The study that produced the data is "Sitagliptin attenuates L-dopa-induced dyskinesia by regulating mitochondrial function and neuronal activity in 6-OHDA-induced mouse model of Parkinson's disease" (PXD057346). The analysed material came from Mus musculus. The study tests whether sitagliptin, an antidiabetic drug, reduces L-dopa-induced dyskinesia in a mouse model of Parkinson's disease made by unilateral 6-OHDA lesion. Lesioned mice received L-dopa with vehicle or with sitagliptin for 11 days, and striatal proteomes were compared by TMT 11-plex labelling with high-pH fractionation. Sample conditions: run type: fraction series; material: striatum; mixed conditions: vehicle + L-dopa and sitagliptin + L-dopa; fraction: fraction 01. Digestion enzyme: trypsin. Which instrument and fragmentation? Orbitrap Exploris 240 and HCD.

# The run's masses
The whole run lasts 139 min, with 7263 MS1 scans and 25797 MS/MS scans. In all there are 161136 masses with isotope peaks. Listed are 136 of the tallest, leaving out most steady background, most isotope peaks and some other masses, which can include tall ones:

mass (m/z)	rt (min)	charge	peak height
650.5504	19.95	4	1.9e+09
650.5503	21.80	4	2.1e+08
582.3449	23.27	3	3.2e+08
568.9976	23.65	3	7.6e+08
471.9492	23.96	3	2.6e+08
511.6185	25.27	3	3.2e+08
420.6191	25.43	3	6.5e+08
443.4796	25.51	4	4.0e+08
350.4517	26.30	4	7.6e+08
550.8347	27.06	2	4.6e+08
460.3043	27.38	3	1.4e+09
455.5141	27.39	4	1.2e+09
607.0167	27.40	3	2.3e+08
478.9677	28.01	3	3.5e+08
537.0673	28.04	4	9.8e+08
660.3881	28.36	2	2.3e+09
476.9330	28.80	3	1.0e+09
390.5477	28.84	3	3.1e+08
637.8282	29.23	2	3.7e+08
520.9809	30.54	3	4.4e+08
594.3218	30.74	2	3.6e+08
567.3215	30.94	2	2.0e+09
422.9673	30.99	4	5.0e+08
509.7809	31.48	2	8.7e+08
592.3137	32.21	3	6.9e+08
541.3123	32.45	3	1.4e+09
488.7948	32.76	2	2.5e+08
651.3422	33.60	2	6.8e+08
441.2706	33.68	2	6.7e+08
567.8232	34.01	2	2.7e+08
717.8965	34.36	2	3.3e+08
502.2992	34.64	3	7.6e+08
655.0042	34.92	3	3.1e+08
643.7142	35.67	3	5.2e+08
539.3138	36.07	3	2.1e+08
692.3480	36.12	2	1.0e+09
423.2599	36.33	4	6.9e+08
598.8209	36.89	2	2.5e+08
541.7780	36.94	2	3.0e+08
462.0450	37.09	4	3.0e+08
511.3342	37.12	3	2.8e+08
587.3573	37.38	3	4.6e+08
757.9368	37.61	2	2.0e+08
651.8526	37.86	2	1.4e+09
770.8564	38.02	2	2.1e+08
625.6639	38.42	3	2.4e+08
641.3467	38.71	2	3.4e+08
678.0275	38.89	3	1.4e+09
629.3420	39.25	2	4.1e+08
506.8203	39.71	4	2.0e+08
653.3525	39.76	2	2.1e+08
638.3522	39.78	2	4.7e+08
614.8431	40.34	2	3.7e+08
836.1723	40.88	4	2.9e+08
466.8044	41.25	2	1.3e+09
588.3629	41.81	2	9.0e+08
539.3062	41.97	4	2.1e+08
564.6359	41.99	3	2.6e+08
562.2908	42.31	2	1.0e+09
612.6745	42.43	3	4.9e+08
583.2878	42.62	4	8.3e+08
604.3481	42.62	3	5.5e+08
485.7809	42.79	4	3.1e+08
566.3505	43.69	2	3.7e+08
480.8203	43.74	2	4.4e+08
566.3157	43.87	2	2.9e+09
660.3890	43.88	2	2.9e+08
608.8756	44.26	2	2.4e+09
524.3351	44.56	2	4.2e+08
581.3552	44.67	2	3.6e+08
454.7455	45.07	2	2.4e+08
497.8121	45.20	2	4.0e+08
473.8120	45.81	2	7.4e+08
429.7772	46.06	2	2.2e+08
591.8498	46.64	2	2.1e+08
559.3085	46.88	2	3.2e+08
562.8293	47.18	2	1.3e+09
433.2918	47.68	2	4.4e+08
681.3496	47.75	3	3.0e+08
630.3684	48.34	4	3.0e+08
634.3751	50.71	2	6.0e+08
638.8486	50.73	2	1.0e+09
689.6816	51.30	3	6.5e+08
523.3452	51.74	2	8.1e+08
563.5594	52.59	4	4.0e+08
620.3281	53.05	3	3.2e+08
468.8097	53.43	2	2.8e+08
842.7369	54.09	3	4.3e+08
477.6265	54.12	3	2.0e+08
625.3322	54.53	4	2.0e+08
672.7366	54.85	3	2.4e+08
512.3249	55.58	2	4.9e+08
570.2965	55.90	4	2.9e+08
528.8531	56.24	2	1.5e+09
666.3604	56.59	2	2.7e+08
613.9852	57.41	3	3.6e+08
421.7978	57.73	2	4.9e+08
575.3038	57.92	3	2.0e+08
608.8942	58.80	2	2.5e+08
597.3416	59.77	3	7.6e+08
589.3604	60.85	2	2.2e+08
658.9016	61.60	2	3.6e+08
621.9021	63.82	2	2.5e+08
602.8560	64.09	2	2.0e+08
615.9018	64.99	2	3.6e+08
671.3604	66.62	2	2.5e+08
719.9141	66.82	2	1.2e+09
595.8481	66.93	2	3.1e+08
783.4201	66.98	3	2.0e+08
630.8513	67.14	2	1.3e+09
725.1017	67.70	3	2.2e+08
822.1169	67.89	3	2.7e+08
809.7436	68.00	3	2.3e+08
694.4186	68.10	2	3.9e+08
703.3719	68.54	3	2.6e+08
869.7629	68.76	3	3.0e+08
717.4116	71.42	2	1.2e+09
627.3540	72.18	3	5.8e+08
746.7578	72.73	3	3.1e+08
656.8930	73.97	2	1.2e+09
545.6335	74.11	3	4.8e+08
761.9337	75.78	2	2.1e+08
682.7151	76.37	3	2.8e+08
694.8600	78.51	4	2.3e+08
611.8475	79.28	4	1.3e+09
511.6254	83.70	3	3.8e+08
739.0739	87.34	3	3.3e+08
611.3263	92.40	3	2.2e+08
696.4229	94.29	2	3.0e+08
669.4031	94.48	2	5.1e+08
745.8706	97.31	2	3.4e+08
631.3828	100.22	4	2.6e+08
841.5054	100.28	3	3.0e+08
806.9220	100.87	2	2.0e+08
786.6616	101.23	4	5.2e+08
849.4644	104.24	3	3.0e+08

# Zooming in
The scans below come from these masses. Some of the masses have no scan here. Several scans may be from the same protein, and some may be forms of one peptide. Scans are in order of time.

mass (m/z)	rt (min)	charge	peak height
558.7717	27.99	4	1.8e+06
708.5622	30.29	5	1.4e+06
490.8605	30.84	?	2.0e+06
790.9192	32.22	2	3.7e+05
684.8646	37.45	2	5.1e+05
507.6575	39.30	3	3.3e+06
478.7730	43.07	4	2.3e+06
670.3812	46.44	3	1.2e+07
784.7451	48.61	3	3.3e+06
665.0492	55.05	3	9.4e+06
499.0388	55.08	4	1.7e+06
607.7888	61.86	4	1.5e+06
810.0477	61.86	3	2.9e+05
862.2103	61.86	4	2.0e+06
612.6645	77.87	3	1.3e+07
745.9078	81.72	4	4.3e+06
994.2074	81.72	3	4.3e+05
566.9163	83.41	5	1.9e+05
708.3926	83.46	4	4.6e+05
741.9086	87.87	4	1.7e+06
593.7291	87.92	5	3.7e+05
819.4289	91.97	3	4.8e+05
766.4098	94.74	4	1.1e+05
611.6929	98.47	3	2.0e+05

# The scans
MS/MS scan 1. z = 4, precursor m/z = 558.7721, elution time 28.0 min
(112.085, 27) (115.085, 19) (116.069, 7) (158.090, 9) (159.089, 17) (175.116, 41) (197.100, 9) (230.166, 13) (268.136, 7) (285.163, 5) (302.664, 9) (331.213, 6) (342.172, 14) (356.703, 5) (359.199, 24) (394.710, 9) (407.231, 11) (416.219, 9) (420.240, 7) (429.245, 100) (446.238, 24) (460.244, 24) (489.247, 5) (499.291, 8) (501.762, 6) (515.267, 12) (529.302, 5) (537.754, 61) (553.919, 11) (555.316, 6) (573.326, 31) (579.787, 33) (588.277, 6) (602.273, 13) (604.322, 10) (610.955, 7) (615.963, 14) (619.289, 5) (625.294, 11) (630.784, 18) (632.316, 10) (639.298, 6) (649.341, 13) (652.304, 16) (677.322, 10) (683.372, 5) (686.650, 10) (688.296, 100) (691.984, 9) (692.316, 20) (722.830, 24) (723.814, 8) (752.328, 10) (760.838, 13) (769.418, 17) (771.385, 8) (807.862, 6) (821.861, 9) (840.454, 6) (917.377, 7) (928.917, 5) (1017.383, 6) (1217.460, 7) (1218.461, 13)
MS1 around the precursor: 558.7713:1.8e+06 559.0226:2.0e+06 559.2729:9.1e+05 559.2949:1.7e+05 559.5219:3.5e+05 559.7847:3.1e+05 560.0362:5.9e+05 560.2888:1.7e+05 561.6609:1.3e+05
Peaks accounted for:
- 175.12: y1
- 359.20: y3
- 460.24: y4
- 573.33: y5
- 429.25: y8++
- 515.27: y10++
- 579.79: y11++
- 722.83: y15++
- 446.24: b2
- 632.32: b3
- 394.71: b4++
- 537.75: b8++
- 602.27: b9++
- 630.78: b10++
- 688.30: b11++
- 723.81: b12++
- 752.33: b13++
- 553.92: b14+++
- 625.29: b16+++
- 686.65: b18+++
- 158.09: y1-NH3
- 342.17: y3-NH3
- 555.32: y5-H2O
- 356.70: y6-NH3++
- 769.42: y7-NH3
- 840.45: y8-NH3
- 420.24: y8-H2O++
- 928.92: y18-NH3++
- 771.39: b4-NH3
- 821.86: b14-NH3++
- 331.21: a1
- 604.32: a3
- 285.16: int(AGR)
- 112.09: immonium R-NH3
- 159.09: immonium W
- 230.17: tag ion
Top candidate: (tmt)-ESWRGGGDEGDAGRLTPSR
Match confidence: high, 99%
Protein: FERM domain-containing protein 4A (Frmd4a, Q8BIE6)

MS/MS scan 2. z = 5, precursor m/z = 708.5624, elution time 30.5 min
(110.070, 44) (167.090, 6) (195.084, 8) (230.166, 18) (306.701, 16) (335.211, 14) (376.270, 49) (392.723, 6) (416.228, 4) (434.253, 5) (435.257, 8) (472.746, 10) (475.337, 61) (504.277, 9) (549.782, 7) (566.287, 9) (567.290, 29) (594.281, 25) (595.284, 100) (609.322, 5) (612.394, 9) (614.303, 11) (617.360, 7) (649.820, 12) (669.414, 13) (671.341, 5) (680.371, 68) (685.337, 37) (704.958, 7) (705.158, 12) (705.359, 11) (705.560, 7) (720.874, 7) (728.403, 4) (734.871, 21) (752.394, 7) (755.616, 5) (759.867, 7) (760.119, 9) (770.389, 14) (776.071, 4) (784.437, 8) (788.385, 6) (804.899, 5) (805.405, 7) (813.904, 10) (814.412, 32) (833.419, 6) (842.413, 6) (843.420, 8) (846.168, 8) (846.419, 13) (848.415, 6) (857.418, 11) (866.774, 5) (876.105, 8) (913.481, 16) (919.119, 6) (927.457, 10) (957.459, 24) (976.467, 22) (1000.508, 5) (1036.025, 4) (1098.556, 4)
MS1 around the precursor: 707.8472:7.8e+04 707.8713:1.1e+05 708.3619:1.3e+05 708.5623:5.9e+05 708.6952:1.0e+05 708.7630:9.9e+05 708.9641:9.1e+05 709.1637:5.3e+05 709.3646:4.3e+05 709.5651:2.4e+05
Peaks accounted for:
- 376.27: y1
- 475.34: y2
- 612.39: y3
- 306.70: y3++
- 669.41: y4
- 335.21: y4++
- 784.44: y5
- 392.72: y5++
- 913.48: y6
- 609.32: y13+++
- 1000.51: y15++
- 1036.03: y16++
- 416.23: b2
- 788.39: b6
- 472.75: b7++
- 1098.56: b9
- 549.78: b9++
- 614.30: b10++
- 649.82: b11++
- 685.34: b12++
- 734.87: b13++
- 770.39: b14++
- 813.90: b15++
- 857.42: b16++
- 752.39: b19+++
- 776.07: b20+++
- 814.41: b21+++
- 833.42: b22+++
- 876.11: b23+++
- 919.12: b24+++
- 957.46: b25+++
- 976.47: b26+++
- 927.46: b7-NH3
- 804.90: b15-H2O++
- 848.42: b16-H2O++
- 704.96: prec-H2O^5
- 705.16: prec-NH3^5
- 167.09: int(GH-CO)
- 195.08: int(GH)
- 728.40: int(PSK(tmt)AN(deam))
- 110.07: immonium H
- 230.17: tag ion
- 705.36: prec-NH3^5 iso1
- 705.56: prec-NH3^5 iso2
- 805.41: b15-H2O++ iso1
Top candidate: (tmt)-GEATAERPGEAAVASSPSK(tmt)AN(deam)GQEN(deam)GHVK(tmt)
Match confidence: fairly high, 90%
Protein: Myristoylated alanine-rich C-kinase substrate (Marcks, P26645)

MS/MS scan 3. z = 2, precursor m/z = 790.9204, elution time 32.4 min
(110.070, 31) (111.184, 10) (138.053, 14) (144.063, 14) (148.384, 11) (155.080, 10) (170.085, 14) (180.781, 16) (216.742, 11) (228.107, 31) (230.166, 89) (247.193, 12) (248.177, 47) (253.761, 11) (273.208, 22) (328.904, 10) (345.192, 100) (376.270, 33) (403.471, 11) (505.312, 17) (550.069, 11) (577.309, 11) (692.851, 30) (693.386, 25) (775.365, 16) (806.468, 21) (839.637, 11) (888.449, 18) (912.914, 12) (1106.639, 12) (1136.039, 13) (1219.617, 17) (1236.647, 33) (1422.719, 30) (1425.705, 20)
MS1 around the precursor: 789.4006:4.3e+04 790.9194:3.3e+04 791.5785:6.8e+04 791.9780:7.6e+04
Peaks accounted for:
- 376.27: y1
- 505.31: y2
- 693.39: y4
- 806.47: y5
- 1236.65: y9
- 345.19: b1
- 775.37: b5
- 888.45: b6
- 1219.62: y9-NH3
- 230.17: tag ion
Top candidate: (tmt)-N(deam)QSSQISTEK(tmt)
Match confidence: high, 99%
Protein: Rho-associated protein kinase 2 (Rock2, P70336)

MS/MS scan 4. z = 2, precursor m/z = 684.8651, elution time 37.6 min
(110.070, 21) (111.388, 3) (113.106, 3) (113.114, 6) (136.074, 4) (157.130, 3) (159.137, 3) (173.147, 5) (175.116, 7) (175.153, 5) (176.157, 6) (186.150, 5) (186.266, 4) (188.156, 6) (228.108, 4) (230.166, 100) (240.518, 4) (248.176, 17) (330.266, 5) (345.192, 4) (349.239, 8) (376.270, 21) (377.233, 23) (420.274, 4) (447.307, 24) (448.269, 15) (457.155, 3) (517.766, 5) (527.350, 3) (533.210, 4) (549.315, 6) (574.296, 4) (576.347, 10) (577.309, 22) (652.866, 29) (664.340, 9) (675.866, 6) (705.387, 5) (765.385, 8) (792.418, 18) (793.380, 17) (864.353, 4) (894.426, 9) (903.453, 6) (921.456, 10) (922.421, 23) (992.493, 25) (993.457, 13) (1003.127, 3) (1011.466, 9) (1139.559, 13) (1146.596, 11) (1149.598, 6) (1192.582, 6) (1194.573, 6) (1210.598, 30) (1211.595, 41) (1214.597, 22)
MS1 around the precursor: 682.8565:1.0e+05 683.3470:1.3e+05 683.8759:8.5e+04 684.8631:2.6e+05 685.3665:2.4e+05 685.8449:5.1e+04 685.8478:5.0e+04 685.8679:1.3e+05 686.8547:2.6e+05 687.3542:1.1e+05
Peaks accounted for:
- 376.27: y1
- 447.31: y2
- 576.35: y3
- 705.39: y4
- 792.42: y5
- 921.46: y6
- 992.49: y7
- 377.23: b1
- 448.27: b2
- 577.31: b3
- 664.34: b4
- 793.38: b5
- 922.42: b6
- 993.46: b7
- 903.45: y6-H2O
- 349.24: a1
- 420.27: a2
- 549.32: a3
- 765.39: a5
- 894.43: a6
- 230.17: tag ion
Top candidate: (tmt)-FAESEEAK(tmt)
Match confidence: high, 99%
Protein: Alpha-1-antitrypsin 1-5 (Serpina1e, Q00898) (or a close relative)

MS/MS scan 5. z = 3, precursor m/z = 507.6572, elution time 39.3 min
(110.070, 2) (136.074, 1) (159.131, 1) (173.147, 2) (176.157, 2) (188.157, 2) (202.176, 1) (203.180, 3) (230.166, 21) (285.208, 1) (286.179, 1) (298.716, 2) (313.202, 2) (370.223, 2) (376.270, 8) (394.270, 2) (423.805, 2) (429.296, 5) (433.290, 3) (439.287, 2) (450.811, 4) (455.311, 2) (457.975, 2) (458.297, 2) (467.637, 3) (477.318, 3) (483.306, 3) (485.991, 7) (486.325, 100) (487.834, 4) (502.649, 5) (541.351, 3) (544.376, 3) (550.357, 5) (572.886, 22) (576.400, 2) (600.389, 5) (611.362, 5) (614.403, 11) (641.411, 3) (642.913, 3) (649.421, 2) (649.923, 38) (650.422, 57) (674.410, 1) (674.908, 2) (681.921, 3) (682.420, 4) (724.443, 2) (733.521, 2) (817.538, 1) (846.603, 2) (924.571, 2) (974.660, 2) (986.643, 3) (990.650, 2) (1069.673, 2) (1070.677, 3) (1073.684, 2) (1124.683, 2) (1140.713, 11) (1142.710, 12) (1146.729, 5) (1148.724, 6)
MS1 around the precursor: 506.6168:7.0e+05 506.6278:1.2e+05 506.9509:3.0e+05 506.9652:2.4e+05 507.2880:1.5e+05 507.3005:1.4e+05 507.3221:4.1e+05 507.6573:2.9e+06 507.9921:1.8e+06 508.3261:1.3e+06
Peaks accounted for:
- 376.27: y1
- 733.52: y2
- 846.60: y3
- 423.81: y3++
- 974.66: y4
- 487.83: y4++
- 544.38: y5++
- 572.89: y6++
- 370.22: b2-CH4SO
- 483.31: b3-CH4SO
- 611.36: b4-CH4SO
- 724.44: b5-CH4SO
- 486.33: prec-CH4SO+++
- 230.17: tag ion
Top candidate: (tmt)-M(ox)GIQLK(tmt)K(tmt)
Match confidence: fairly high, 85%
Protein: Actin-binding protein WASF3 (Wasf3, Q8VHI6)

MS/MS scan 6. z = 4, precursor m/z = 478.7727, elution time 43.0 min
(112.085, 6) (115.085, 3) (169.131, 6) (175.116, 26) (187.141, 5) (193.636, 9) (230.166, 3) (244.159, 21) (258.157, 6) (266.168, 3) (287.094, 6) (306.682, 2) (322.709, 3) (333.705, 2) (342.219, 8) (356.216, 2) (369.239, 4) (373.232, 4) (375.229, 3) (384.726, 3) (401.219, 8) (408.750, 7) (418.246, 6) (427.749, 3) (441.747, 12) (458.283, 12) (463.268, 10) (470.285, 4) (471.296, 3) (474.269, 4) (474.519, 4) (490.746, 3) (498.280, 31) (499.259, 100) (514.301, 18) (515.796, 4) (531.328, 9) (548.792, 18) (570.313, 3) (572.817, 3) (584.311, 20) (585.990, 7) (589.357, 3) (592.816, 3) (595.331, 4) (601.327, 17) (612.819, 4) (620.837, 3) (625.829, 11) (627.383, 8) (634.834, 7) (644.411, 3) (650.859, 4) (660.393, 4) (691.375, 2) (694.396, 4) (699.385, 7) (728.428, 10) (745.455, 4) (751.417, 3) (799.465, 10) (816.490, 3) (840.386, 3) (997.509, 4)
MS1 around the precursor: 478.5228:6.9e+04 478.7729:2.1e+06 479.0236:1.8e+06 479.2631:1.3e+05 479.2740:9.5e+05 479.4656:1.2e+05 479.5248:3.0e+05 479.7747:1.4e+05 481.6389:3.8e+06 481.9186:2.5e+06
Peaks accounted for:
- 175.12: y1
- 418.25: y3
- 531.33: y4
- 266.17: y4++
- 644.41: y5
- 322.71: y5++
- 745.46: y6
- 373.23: y6++
- 816.49: y7
- 408.75: y7++
- 458.28: y8++
- 515.80: y9++
- 572.82: y10++
- 601.33: y11++
- 401.22: y11+++
- 650.86: y12++
- 699.39: y13++
- 193.64: b1++
- 258.16: b2++
- 306.68: b3++
- 356.22: b4++
- 384.73: b5++
- 441.75: b6++
- 997.51: b7
- 499.26: b7++
- 548.79: b8++
- 584.31: b9++
- 634.83: b10++
- 691.38: b11++
- 514.30: y4-NH3
- 627.38: y5-NH3
- 728.43: y6-NH3
- 799.47: y7-NH3
- 592.82: y11-NH3++
- 498.28: b2-NH3
- 595.33: b3-NH3
- 694.40: b4-NH3
- 751.42: b5-NH3
- 490.75: b7-NH3++
- 625.83: b10-H2O++
- 474.27: prec-H2O++++
- 474.52: prec-NH3++++
- 287.09: int(GND)
- 112.09: immonium R-NH3
- 230.17: tag ion
Top candidate: (tmt)-REPVGNDVATILSRR
Match confidence: high, 99%
Protein: Actin-binding protein WASF3 (Wasf3, Q8VHI6)

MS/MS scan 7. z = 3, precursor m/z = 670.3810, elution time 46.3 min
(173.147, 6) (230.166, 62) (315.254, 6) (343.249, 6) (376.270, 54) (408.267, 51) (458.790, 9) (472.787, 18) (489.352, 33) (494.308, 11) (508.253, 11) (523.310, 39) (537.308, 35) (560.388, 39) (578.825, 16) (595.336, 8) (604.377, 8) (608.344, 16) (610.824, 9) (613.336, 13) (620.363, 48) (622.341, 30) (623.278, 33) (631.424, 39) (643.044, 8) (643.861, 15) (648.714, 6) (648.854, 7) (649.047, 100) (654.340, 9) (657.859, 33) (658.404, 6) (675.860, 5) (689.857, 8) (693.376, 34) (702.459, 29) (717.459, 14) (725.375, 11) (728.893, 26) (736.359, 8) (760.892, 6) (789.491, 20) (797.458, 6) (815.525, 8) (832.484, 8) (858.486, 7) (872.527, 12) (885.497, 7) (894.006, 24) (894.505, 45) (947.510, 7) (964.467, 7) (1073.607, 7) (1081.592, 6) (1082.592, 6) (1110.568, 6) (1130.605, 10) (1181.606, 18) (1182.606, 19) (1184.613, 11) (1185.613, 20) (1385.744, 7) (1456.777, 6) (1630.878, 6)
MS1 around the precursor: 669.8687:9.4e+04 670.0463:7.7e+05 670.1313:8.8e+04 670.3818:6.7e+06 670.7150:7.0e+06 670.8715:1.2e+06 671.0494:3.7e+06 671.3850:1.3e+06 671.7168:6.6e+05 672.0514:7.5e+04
Peaks accounted for:
- 376.27: y1
- 489.35: y2
- 560.39: y3
- 631.42: y4
- 702.46: y5
- 789.49: y6
- 343.25: b1
- 815.53: b3
- 408.27: b3++
- 472.79: b4++
- 1073.61: b5
- 537.31: b5++
- 610.82: b6++
- 654.34: b7++
- 689.86: b8++
- 725.38: b9++
- 760.89: b10++
- 872.53: y7-CH4SO
- 1130.61: y9-CH4SO
- 1385.74: b9-CH4SO
- 1456.78: b10-CH4SO
- 315.25: a1
- 649.05: prec-CH4SO+++
- 230.17: tag ion
Top candidate: (tmt)-LK(tmt)DEEM(ox)SAAAIK(tmt)
Match confidence: high, 99%
Protein: Rho-associated protein kinase 2 (Rock2, P70336)

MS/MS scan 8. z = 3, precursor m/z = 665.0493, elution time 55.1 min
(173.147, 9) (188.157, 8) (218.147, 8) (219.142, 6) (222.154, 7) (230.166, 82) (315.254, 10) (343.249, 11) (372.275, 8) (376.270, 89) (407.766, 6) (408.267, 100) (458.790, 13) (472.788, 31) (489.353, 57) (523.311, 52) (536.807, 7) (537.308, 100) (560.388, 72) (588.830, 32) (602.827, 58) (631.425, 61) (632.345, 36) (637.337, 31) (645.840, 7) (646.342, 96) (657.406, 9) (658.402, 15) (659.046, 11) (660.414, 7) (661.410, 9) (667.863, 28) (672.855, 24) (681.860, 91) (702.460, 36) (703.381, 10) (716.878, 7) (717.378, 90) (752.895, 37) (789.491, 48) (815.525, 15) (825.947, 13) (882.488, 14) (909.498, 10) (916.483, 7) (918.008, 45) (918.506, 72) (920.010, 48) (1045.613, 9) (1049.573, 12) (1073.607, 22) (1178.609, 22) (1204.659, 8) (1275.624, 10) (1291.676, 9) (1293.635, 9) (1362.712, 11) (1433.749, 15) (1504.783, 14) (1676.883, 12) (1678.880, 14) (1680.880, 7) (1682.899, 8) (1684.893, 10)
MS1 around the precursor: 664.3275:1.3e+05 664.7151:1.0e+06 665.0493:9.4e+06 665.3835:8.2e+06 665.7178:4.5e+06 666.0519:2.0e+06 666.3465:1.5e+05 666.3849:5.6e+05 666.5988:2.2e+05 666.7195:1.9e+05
Against scan 7, this peptide measures about 16.00 Da lighter. Shared peaks include scan 7's b5, b5++, y1, y2, y3, y4, y5 and y6. Shifted by that mass, divided by the ion's charge: scan 7's b6++ to 602.83, b7++ to 646.34, b8++ to 681.86, b9++ to 717.38, b10++ to 752.90.
Peaks accounted for:
- 376.27: y1
- 489.35: y2
- 560.39: y3
- 631.43: y4
- 702.46: y5
- 789.49: y6
- 1049.57: y8
- 1178.61: y9
- 1293.64: y10
- 825.95: y11++
- 343.25: b1
- 815.53: b3
- 408.27: b3++
- 472.79: b4++
- 1073.61: b5
- 537.31: b5++
- 602.83: b6++
- 1291.68: b7
- 646.34: b7++
- 1362.71: b8
- 681.86: b8++
- 1433.75: b9
- 717.38: b9++
- 1504.78: b10
- 752.90: b10++
- 1275.62: y10-H2O
- 637.34: b7-H2O++
- 672.86: b8-H2O++
- 315.25: a1
- 1045.61: a5
- 659.05: prec-H2O+++
- 230.17: tag ion
Top candidate: (tmt)-LK(tmt)DEEMSAAAIK(tmt)
Match confidence: high, 99%
Protein: Rho-associated protein kinase 2 (Rock2, P70336)

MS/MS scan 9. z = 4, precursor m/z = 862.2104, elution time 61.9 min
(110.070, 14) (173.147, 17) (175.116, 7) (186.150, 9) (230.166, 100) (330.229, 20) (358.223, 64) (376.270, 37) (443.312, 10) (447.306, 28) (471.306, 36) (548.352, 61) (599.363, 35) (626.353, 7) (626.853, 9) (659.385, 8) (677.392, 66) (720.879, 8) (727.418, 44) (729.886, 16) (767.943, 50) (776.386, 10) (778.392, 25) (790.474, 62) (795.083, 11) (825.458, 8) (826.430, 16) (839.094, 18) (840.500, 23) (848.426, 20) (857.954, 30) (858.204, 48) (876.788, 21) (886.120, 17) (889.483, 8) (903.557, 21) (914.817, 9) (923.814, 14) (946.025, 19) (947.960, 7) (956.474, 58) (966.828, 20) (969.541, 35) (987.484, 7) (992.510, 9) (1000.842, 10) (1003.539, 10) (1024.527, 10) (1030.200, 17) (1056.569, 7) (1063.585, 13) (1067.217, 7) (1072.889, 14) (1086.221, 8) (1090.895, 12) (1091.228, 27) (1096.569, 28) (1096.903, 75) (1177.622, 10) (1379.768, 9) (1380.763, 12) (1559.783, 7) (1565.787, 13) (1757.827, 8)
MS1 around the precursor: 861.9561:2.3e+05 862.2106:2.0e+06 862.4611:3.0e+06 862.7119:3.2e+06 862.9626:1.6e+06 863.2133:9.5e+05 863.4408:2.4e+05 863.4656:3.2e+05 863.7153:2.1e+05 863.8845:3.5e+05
Peaks accounted for:
- 376.27: y1
- 447.31: y2
- 548.35: y3
- 677.39: y4
- 790.47: y5
- 903.56: y6
- 1063.59: y7
- 1177.62: y8
- 767.94: y9++
- 825.46: y10++
- 889.48: y11++
- 946.03: y12++
- 1003.54: y13++
- 826.43: y17+++
- 992.51: y21+++
- 1030.20: y22+++
- 358.22: b1
- 471.31: b2
- 599.36: b3
- 727.42: b4
- 840.50: b5
- 969.54: b6
- 1056.57: b7
- 720.88: b10++
- 778.39: b11++
- 956.47: b14++
- 795.08: b16+++
- 848.43: b17+++
- 886.12: b18+++
- 923.81: b19+++
- 966.83: b20+++
- 659.39: y4-H2O
- 947.96: b14-NH3++
- 330.23: a1
- 443.31: a2
- 857.95: prec-NH3++++
- 230.17: tag ion
- 858.20: prec-NH3++++ iso1
Top candidate: (tmt)-QIQQLESNNRDLQDK(tmt)NC(cam)LLETAK(tmt)
Match confidence: high, 99%
Protein: Rho-associated protein kinase 2 (Rock2, P70336)

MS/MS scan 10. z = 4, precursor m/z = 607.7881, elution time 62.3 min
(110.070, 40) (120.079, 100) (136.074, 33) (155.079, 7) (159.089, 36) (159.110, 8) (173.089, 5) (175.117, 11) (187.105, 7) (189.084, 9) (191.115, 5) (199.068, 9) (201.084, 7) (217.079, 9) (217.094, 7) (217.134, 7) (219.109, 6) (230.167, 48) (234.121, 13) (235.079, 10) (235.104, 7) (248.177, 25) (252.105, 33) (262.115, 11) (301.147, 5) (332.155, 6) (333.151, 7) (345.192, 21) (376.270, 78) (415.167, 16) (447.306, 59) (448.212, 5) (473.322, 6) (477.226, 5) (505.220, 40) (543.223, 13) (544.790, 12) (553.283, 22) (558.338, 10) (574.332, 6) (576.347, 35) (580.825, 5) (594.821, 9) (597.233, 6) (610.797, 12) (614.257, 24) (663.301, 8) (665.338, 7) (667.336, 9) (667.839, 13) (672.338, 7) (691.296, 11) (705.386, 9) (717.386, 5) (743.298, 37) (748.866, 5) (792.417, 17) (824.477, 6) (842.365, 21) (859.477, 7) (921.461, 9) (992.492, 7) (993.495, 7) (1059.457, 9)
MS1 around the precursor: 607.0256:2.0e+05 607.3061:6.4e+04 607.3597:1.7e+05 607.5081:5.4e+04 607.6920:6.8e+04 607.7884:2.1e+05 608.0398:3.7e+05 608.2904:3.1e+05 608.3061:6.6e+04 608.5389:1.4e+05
Relative to scan 4, the neutral mass is about 1059.41 Da heavier. The peaks in common include scan 4's y1, y2, y3, y4, y5, y6 and y7.
Peaks accounted for:
- 376.27: y1
- 447.31: y2
- 576.35: y3
- 705.39: y4
- 792.42: y5
- 921.46: y6
- 992.49: y7
- 252.11: b2
- 415.17: b3
- 543.22: b4
- 614.26: b5
- 743.30: b6
- 842.37: b7
- 558.34: y3-H2O
- 667.84: y10-H2O++
- 235.08: b2-NH3
- 597.23: b5-NH3
- 159.11: int(SV-CO)
- 173.09: int(AE-CO)
- 187.11: int(SV)
- 189.08: int(ES-CO)
- 191.12: int(FA-CO)
- 199.07: int(ES-H2O)
- 201.08: int(AE)
- 217.08: int(ES)
- 217.09: int(FS-H2O)
- 219.11: int(FA)
- 234.12: int(NF-CO)
- 235.10: int(FS)
- 262.12: int(NF)
- 301.15: int(SVN)
- 333.15: int(NFA)
- 448.21: int(FSVN)
- 110.07: immonium H
- 120.08: immonium F
- 136.07: immonium Y
- 230.17: tag ion
- 993.50: y7 iso1
Top candidate: NHYQAEVFSVNFAESEEAK(tmt)
Match confidence: high, 99%
Protein: Alpha-1-antitrypsin 1-5 (Serpina1e, Q00898) (or a close relative)

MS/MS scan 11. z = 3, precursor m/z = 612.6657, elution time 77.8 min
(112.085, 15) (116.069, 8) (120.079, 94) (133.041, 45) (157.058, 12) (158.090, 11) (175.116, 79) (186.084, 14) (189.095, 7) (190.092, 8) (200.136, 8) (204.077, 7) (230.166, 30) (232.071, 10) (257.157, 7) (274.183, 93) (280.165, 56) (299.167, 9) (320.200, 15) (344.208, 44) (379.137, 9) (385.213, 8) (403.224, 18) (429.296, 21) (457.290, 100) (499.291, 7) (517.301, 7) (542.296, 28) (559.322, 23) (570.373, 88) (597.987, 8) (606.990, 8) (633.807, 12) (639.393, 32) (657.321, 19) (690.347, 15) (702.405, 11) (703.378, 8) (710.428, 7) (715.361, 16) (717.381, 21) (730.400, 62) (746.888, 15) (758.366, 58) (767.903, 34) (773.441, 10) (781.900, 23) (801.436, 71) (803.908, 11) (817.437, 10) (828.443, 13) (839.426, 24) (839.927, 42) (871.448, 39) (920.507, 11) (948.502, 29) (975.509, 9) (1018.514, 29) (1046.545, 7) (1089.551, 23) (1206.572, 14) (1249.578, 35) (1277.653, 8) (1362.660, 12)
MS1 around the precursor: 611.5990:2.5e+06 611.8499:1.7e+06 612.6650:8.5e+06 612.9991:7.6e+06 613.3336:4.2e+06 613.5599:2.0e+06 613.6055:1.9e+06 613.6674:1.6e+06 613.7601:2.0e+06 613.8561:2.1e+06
Peaks accounted for:
- 175.12: y1
- 274.18: y2
- 403.22: y3
- 559.32: y4
- 280.17: y4++
- 633.81: y10++
- 690.35: y11++
- 746.89: y12++
- 344.21: b1
- 457.29: b2
- 570.37: b3
- 730.40: b4
- 801.44: b5
- 948.50: b6
- 1277.65: b9
- 717.38: b10++
- 781.90: b11++
- 158.09: y1-NH3
- 257.16: y2-NH3
- 385.21: y3-H2O
- 542.30: y4-NH3
- 657.32: y5-NH3
- 758.37: y6-NH3
- 871.45: y7-NH3
- 1018.51: y8-NH3
- 1089.55: y9-NH3
- 1249.58: y10-NH3
- 1362.66: y11-NH3
- 429.30: a2
- 702.41: a4
- 773.44: a5
- 920.51: a6
- 606.99: prec-NH3+++
- 204.08: int(C(cam)A-CO)
- 232.07: int(C(cam)A)
- 379.14: int(C(cam)AF)
- 112.09: immonium R-NH3
- 120.08: immonium F
- 133.04: immonium C(cam)
- 230.17: tag ion
Top candidate: (tmt)-NLIC(cam)AFLTDREVR
Match confidence: high, 99%
Protein: Rho-associated protein kinase 2 (Rock2, P70336) (or a close relative)

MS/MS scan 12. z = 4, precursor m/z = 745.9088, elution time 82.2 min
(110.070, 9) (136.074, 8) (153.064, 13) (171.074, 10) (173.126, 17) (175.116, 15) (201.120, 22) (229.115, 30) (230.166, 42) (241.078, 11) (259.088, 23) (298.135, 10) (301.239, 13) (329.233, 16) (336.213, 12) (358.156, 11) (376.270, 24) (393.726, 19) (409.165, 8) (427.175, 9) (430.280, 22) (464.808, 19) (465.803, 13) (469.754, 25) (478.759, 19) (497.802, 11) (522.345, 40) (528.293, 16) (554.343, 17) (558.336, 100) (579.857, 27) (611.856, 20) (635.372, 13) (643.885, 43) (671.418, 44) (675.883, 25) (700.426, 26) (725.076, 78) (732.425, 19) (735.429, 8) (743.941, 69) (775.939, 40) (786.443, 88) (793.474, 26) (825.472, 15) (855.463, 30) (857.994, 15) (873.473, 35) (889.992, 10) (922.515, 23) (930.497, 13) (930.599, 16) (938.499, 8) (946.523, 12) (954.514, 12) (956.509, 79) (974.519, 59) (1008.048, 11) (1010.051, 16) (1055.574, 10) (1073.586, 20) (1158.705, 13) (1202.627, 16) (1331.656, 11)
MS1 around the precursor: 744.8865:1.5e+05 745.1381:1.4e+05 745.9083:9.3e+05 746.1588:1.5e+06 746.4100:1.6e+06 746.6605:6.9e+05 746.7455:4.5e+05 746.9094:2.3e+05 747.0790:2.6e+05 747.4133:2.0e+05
Peaks accounted for:
- 376.27: y1
- 497.80: y4++
- 554.34: y5++
- 611.86: y6++
- 675.88: y7++
- 732.43: y8++
- 775.94: y9++
- 825.47: y10++
- 889.99: y11++
- 954.51: y12++
- 329.23: b1
- 430.28: b2
- 558.34: b3
- 671.42: b4
- 786.44: b5
- 873.47: b6
- 974.52: b7
- 1073.59: b8
- 1202.63: b9
- 1331.66: b10
- 930.60: y4-CH4SO
- 465.80: y4-CH4SO++
- 522.35: y5-CH4SO++
- 1158.71: y6-CH4SO
- 579.86: y6-CH4SO++
- 643.89: y7-CH4SO++
- 700.43: y8-CH4SO++
- 743.94: y9-CH4SO++
- 793.47: y10-CH4SO++
- 857.99: y11-CH4SO++
- 922.52: y12-CH4SO++
- 855.46: b6-H2O
- 956.51: b7-H2O
- 1055.57: b8-H2O
- 301.24: a1
- 946.52: a7
- 173.13: int(TV-CO)
- 201.12: int(TV)
- 229.12: int(LD)
- 241.08: int(EE-H2O)
- 259.09: int(EE)
- 358.16: int(VEE)
- 230.17: tag ion
Top candidate: (tmt)-VTQLDSTVEEVSLQDINM(ox)K(tmt)K(tmt)
Match confidence: high, 99%
Protein: Actin-binding protein WASF3 (Wasf3, Q8VHI6)

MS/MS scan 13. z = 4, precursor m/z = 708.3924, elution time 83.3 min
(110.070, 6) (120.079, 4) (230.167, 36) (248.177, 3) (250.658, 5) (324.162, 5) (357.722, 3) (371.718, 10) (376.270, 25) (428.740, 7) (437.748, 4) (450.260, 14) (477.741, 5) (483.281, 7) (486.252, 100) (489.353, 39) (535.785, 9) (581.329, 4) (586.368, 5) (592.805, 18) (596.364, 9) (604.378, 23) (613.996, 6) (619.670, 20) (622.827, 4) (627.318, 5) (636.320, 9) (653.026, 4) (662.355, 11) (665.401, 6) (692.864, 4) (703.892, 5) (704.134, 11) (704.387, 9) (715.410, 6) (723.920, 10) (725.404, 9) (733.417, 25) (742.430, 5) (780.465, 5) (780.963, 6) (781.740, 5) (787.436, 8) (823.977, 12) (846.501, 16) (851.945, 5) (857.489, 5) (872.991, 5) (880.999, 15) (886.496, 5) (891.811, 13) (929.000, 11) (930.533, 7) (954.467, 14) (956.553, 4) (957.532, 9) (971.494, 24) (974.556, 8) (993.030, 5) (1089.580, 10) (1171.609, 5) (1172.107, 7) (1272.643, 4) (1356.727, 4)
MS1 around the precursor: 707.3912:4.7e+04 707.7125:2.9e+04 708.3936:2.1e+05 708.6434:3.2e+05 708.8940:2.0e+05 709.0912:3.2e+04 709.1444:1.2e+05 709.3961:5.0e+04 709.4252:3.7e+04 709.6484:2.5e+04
Peaks accounted for:
- 376.27: y1
- 489.35: y2
- 604.38: y3
- 733.42: y4
- 846.50: y5
- 974.56: y6
- 1089.58: y7
- 723.92: y8++
- 780.47: y9++
- 823.98: y10++
- 881.00: y11++
- 930.53: y12++
- 250.66: b2++
- 742.43: b4
- 371.72: b4++
- 428.74: b5++
- 971.49: b6
- 486.25: b6++
- 535.79: b7++
- 592.81: b8++
- 636.32: b9++
- 692.86: b10++
- 581.33: b11+++
- 929.00: b12++
- 619.67: b12+++
- 993.03: b13++
- 662.36: b13+++
- 1171.61: b16++
- 586.37: y3-H2O
- 715.41: y4-H2O
- 956.55: y6-H2O
- 957.53: y6-NH3
- 483.28: b2-NH3
- 596.36: b3-NH3
- 725.40: b4-NH3
- 954.47: b6-NH3
- 477.74: b6-NH3++
- 627.32: b9-H2O++
- 703.89: prec-H2O++++
- 704.13: prec-NH3++++
- 230.17: tag ion
- 704.39: prec-NH3++++ iso1
- 780.96: y9++ iso1
- 1172.11: b16++ iso1
Top candidate: (tmt)-RNLENDVNSLK(tmt)DQLEDLK(tmt)
Match confidence: high, 99%
Protein: Rho-associated protein kinase 2 (Rock2, P70336)

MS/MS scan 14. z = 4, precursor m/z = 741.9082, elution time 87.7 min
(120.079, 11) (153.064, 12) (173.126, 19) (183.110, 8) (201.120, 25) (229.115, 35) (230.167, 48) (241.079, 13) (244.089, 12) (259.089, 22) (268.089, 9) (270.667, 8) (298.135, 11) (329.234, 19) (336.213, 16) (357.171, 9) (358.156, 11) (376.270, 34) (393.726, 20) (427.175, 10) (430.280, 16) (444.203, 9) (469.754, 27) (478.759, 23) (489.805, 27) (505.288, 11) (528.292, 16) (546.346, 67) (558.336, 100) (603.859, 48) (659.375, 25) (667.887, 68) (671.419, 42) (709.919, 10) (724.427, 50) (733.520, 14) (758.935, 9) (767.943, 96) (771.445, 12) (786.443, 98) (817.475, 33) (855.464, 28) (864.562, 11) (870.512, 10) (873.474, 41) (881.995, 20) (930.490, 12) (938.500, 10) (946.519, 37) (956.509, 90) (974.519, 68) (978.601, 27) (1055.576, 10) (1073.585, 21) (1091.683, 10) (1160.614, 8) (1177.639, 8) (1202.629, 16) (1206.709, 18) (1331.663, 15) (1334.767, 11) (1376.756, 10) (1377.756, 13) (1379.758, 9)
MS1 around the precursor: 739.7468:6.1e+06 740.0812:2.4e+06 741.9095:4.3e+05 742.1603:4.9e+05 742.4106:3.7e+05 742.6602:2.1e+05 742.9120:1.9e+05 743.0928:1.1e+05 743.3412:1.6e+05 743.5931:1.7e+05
Against scan 12, this peptide measures about 16.00 Da lighter. Shared peaks include that scan's b4, b5, b6, b7, b8, b9, b10 and y1. Shifted by that mass, divided by the ion's charge: that scan's y4++ to 489.81, y5++ to 546.35, y6++ to 603.86, y7++ to 667.89, y8++ to 724.43.
Peaks accounted for:
- 376.27: y1
- 733.52: y2
- 864.56: y3
- 978.60: y4
- 489.81: y4++
- 1091.68: y5
- 546.35: y5++
- 1206.71: y6
- 603.86: y6++
- 1334.77: y7
- 667.89: y7++
- 724.43: y8++
- 767.94: y9++
- 817.48: y10++
- 882.00: y11++
- 946.52: y12++
- 329.23: b1
- 430.28: b2
- 558.34: b3
- 671.42: b4
- 786.44: b5
- 873.47: b6
- 974.52: b7
- 1073.59: b8
- 1202.63: b9
- 1331.66: b10
- 659.38: y7-NH3++
- 758.94: y9-H2O++
- 855.46: b6-H2O
- 956.51: b7-H2O
- 1055.58: b8-H2O
- 173.13: int(TV-CO)
- 183.11: int(TV-H2O)
- 201.12: int(TV)
- 229.12: int(LD)
- 241.08: int(EE-H2O)
- 244.09: int(QD)
- 259.09: int(EE)
- 357.17: int(QLD)
- 358.16: int(VEE)
- 444.20: int(QLDS)
- 230.17: tag ion
Top candidate: (tmt)-VTQLDSTVEEVSLQDINMK(tmt)K(tmt)
Match confidence: high, 99%
Protein: Actin-binding protein WASF3 (Wasf3, Q8VHI6)

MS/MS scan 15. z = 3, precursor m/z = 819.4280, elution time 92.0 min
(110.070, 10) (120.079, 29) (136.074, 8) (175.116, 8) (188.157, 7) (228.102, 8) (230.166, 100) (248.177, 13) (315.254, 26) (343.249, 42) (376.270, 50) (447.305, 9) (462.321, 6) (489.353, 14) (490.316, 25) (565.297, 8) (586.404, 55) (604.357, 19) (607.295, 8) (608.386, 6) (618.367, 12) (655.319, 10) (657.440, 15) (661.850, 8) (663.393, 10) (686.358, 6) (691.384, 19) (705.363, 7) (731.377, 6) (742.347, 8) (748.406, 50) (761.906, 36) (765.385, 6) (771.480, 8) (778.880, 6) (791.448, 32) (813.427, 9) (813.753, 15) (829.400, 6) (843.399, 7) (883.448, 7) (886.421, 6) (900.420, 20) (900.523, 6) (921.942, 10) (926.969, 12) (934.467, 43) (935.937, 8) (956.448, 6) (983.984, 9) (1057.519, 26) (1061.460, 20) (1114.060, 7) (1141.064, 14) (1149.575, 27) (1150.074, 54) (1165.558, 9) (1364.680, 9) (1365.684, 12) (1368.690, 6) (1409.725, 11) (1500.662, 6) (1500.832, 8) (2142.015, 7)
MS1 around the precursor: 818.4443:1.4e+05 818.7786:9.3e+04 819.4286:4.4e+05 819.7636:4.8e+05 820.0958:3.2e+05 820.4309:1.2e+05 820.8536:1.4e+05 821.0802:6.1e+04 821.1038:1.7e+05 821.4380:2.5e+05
Peaks accounted for:
- 376.27: y1
- 489.35: y2
- 586.40: y3
- 657.44: y4
- 771.48: y5
- 900.52: y6
- 661.85: y10++
- 1409.73: y11
- 705.36: y11++
- 761.91: y12++
- 883.45: y15++
- 926.97: y16++
- 983.98: y17++
- 1057.52: y18++
- 343.25: b1
- 490.32: b2
- 604.36: b3
- 691.38: b4
- 748.41: b5
- 934.47: b7
- 731.38: b5-NH3
- 315.25: a1
- 462.32: a2
- 663.39: a4
- 813.43: prec-H2O+++
- 813.75: prec-NH3+++
- 120.08: immonium F
- 230.17: tag ion
Top candidate: (tmt)-IFNSGADLSGITEENAPLK(tmt) + a sodium ion in place of a proton (+21.982 Da) (site open)
Match confidence: fairly high, 90%
Protein: Alpha-1-antitrypsin 1-5 (Serpina1e, Q00898)

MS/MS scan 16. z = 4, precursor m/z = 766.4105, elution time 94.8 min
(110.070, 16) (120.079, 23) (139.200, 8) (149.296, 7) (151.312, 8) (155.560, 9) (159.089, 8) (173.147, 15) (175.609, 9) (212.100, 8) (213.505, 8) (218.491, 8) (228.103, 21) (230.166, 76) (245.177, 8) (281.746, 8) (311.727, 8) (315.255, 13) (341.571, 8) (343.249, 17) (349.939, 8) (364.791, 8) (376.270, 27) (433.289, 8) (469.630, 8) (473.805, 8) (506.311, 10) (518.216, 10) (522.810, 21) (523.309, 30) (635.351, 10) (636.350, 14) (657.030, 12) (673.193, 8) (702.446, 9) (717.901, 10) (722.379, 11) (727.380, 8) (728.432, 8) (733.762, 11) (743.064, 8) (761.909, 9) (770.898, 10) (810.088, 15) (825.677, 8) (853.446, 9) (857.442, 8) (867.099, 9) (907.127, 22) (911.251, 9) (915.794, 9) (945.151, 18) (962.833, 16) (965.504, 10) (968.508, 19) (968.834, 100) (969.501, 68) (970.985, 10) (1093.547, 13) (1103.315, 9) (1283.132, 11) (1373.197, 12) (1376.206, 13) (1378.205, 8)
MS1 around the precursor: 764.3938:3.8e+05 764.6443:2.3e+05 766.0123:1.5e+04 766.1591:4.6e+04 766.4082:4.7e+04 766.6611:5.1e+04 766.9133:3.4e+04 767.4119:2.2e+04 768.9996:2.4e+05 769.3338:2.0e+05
Peaks accounted for:
- 376.27: y1
- 636.35: y3
- 727.38: y8++
- 770.90: y9++
- 657.03: y11+++
- 743.06: y13+++
- 907.13: y17+++
- 343.25: b1
- 506.31: b2
- 635.35: b3
- 722.38: b4
- 1093.55: b7
- 315.26: a1
- 761.91: prec-NH3++++
- 230.17: tag ion
Top candidate: (tmt)-IYESIEEAK(tmt)SEAMK(tmt)EMEK(tmt) at M+1
Match confidence: high, 99%
Protein: Rho-associated protein kinase 2 (Rock2, P70336)

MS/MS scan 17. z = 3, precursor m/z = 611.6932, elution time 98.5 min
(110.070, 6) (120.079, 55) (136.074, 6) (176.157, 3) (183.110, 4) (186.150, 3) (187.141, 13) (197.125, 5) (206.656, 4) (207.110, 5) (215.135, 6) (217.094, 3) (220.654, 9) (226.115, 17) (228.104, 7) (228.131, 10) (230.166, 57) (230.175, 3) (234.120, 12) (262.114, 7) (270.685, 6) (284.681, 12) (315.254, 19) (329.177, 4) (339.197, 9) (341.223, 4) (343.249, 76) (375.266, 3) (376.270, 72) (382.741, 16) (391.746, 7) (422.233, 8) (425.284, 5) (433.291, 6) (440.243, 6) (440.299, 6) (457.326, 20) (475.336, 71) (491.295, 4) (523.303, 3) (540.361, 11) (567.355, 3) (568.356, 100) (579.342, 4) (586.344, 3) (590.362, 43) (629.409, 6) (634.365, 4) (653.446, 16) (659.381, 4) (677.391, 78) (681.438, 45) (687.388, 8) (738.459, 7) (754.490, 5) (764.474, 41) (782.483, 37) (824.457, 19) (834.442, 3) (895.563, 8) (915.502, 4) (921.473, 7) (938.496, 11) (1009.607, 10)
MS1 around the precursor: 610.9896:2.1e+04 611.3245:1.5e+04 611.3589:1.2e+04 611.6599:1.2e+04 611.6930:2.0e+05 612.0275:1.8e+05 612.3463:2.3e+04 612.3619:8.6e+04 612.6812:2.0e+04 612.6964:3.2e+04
Peaks accounted for:
- 376.27: y1
- 475.34: y2
- 590.36: y3
- 677.39: y4
- 339.20: y4++
- 824.46: y5
- 938.50: y6
- 343.25: b1
- 440.30: b2
- 568.36: b3
- 681.44: b4
- 782.48: b5
- 895.56: b6
- 1009.61: b7
- 457.33: y2-H2O
- 659.38: y4-H2O
- 921.47: y6-NH3
- 764.47: b5-H2O
- 315.25: a1
- 540.36: a3
- 653.45: a4
- 754.49: a5
- 187.14: int(LT-CO)
- 197.13: int(LT-H2O)
- 215.14: int(LT)
- 226.12: int(PQ)
- 228.13: int(LN)
- 234.12: int(NF-CO)
- 262.11: int(NF)
- 329.18: int(TLN)
- 440.24: int(PQLT)
- 120.08: immonium F
- 230.17: tag ion
Top candidate: (tmt)-IPQLTLNFSDVK(tmt)
Match confidence: high, 99%
Protein: Voltage-gated inwardly rectifying potassium channel KCNH7 (Kcnh7, Q9ER47)

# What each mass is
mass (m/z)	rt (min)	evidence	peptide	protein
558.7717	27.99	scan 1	(tmt)-ESWRGGGDEGDAGRLTPSR	Frmd4a
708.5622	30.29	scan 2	(tmt)-GEATAERPGEAAVASSPSK(tmt)AN(deam)GQEN(deam)GHVK(tmt)	Marcks
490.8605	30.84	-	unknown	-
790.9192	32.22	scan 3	(tmt)-N(deam)QSSQISTEK(tmt)	Rock2
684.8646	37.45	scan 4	(tmt)-FAESEEAK(tmt)	Serpina1e (or a close relative)
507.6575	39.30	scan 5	(tmt)-M(ox)GIQLK(tmt)K(tmt)	Wasf3
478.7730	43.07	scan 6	(tmt)-REPVGNDVATILSRR	Wasf3
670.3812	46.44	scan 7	(tmt)-LK(tmt)DEEM(ox)SAAAIK(tmt)	Rock2
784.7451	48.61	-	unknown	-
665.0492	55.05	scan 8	(tmt)-LK(tmt)DEEMSAAAIK(tmt)	Rock2
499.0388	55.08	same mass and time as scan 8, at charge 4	(tmt)-LK(tmt)DEEMSAAAIK(tmt)	Rock2
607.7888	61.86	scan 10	NHYQAEVFSVNFAESEEAK(tmt)	Serpina1e (or a close relative)
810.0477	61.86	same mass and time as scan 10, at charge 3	NHYQAEVFSVNFAESEEAK(tmt)	Serpina1e (or a close relative)
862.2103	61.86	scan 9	(tmt)-QIQQLESNNRDLQDK(tmt)NC(cam)LLETAK(tmt)	Rock2
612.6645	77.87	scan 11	(tmt)-NLIC(cam)AFLTDREVR	Rock2 (or a close relative)
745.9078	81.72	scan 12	(tmt)-VTQLDSTVEEVSLQDINM(ox)K(tmt)K(tmt)	Wasf3
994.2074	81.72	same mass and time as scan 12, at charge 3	(tmt)-VTQLDSTVEEVSLQDINM(ox)K(tmt)K(tmt)	Wasf3
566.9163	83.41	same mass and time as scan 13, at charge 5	(tmt)-RNLENDVNSLK(tmt)DQLEDLK(tmt)	Rock2
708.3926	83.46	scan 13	(tmt)-RNLENDVNSLK(tmt)DQLEDLK(tmt)	Rock2
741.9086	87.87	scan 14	(tmt)-VTQLDSTVEEVSLQDINMK(tmt)K(tmt)	Wasf3
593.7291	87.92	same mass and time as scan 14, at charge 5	(tmt)-VTQLDSTVEEVSLQDINMK(tmt)K(tmt)	Wasf3
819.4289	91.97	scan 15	(tmt)-IFNSGADLSGITEENAPLK(tmt) + a sodium ion in place of a proton (+21.982 Da) (site open)	Serpina1e
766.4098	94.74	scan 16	(tmt)-IYESIEEAK(tmt)SEAMK(tmt)EMEK(tmt) at M+1	Rock2
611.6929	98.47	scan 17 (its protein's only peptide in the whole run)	(tmt)-IPQLTLNFSDVK(tmt)	Kcnh7 (rests on one peptide)

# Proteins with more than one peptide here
- Scans 3, 7, 8, 9, 11, 13 and 16: 6 peptides of Rho-associated protein kinase 2 (Rock2, P70336). These scans cover residues 327-339, 527-544, 547-556, 591-613, 721-738 and 1006-1017 of its 1388 residues. 1 of the peptides could also come from a close relative.
- Scans 4, 10 and 15: 3 peptides of Alpha-1-antitrypsin 1-5 (Serpina1e, Q00898). These scans cover residues 154-172 and 329-347 of its 413 residues. 2 of the peptides could also come from a close relative.
- Scans 5, 6, 12 and 14: 3 peptides of Actin-binding protein WASF3 (Wasf3, Q8VHI6). These scans cover residues 80-99, 449-455 and 466-480 of its 501 residues.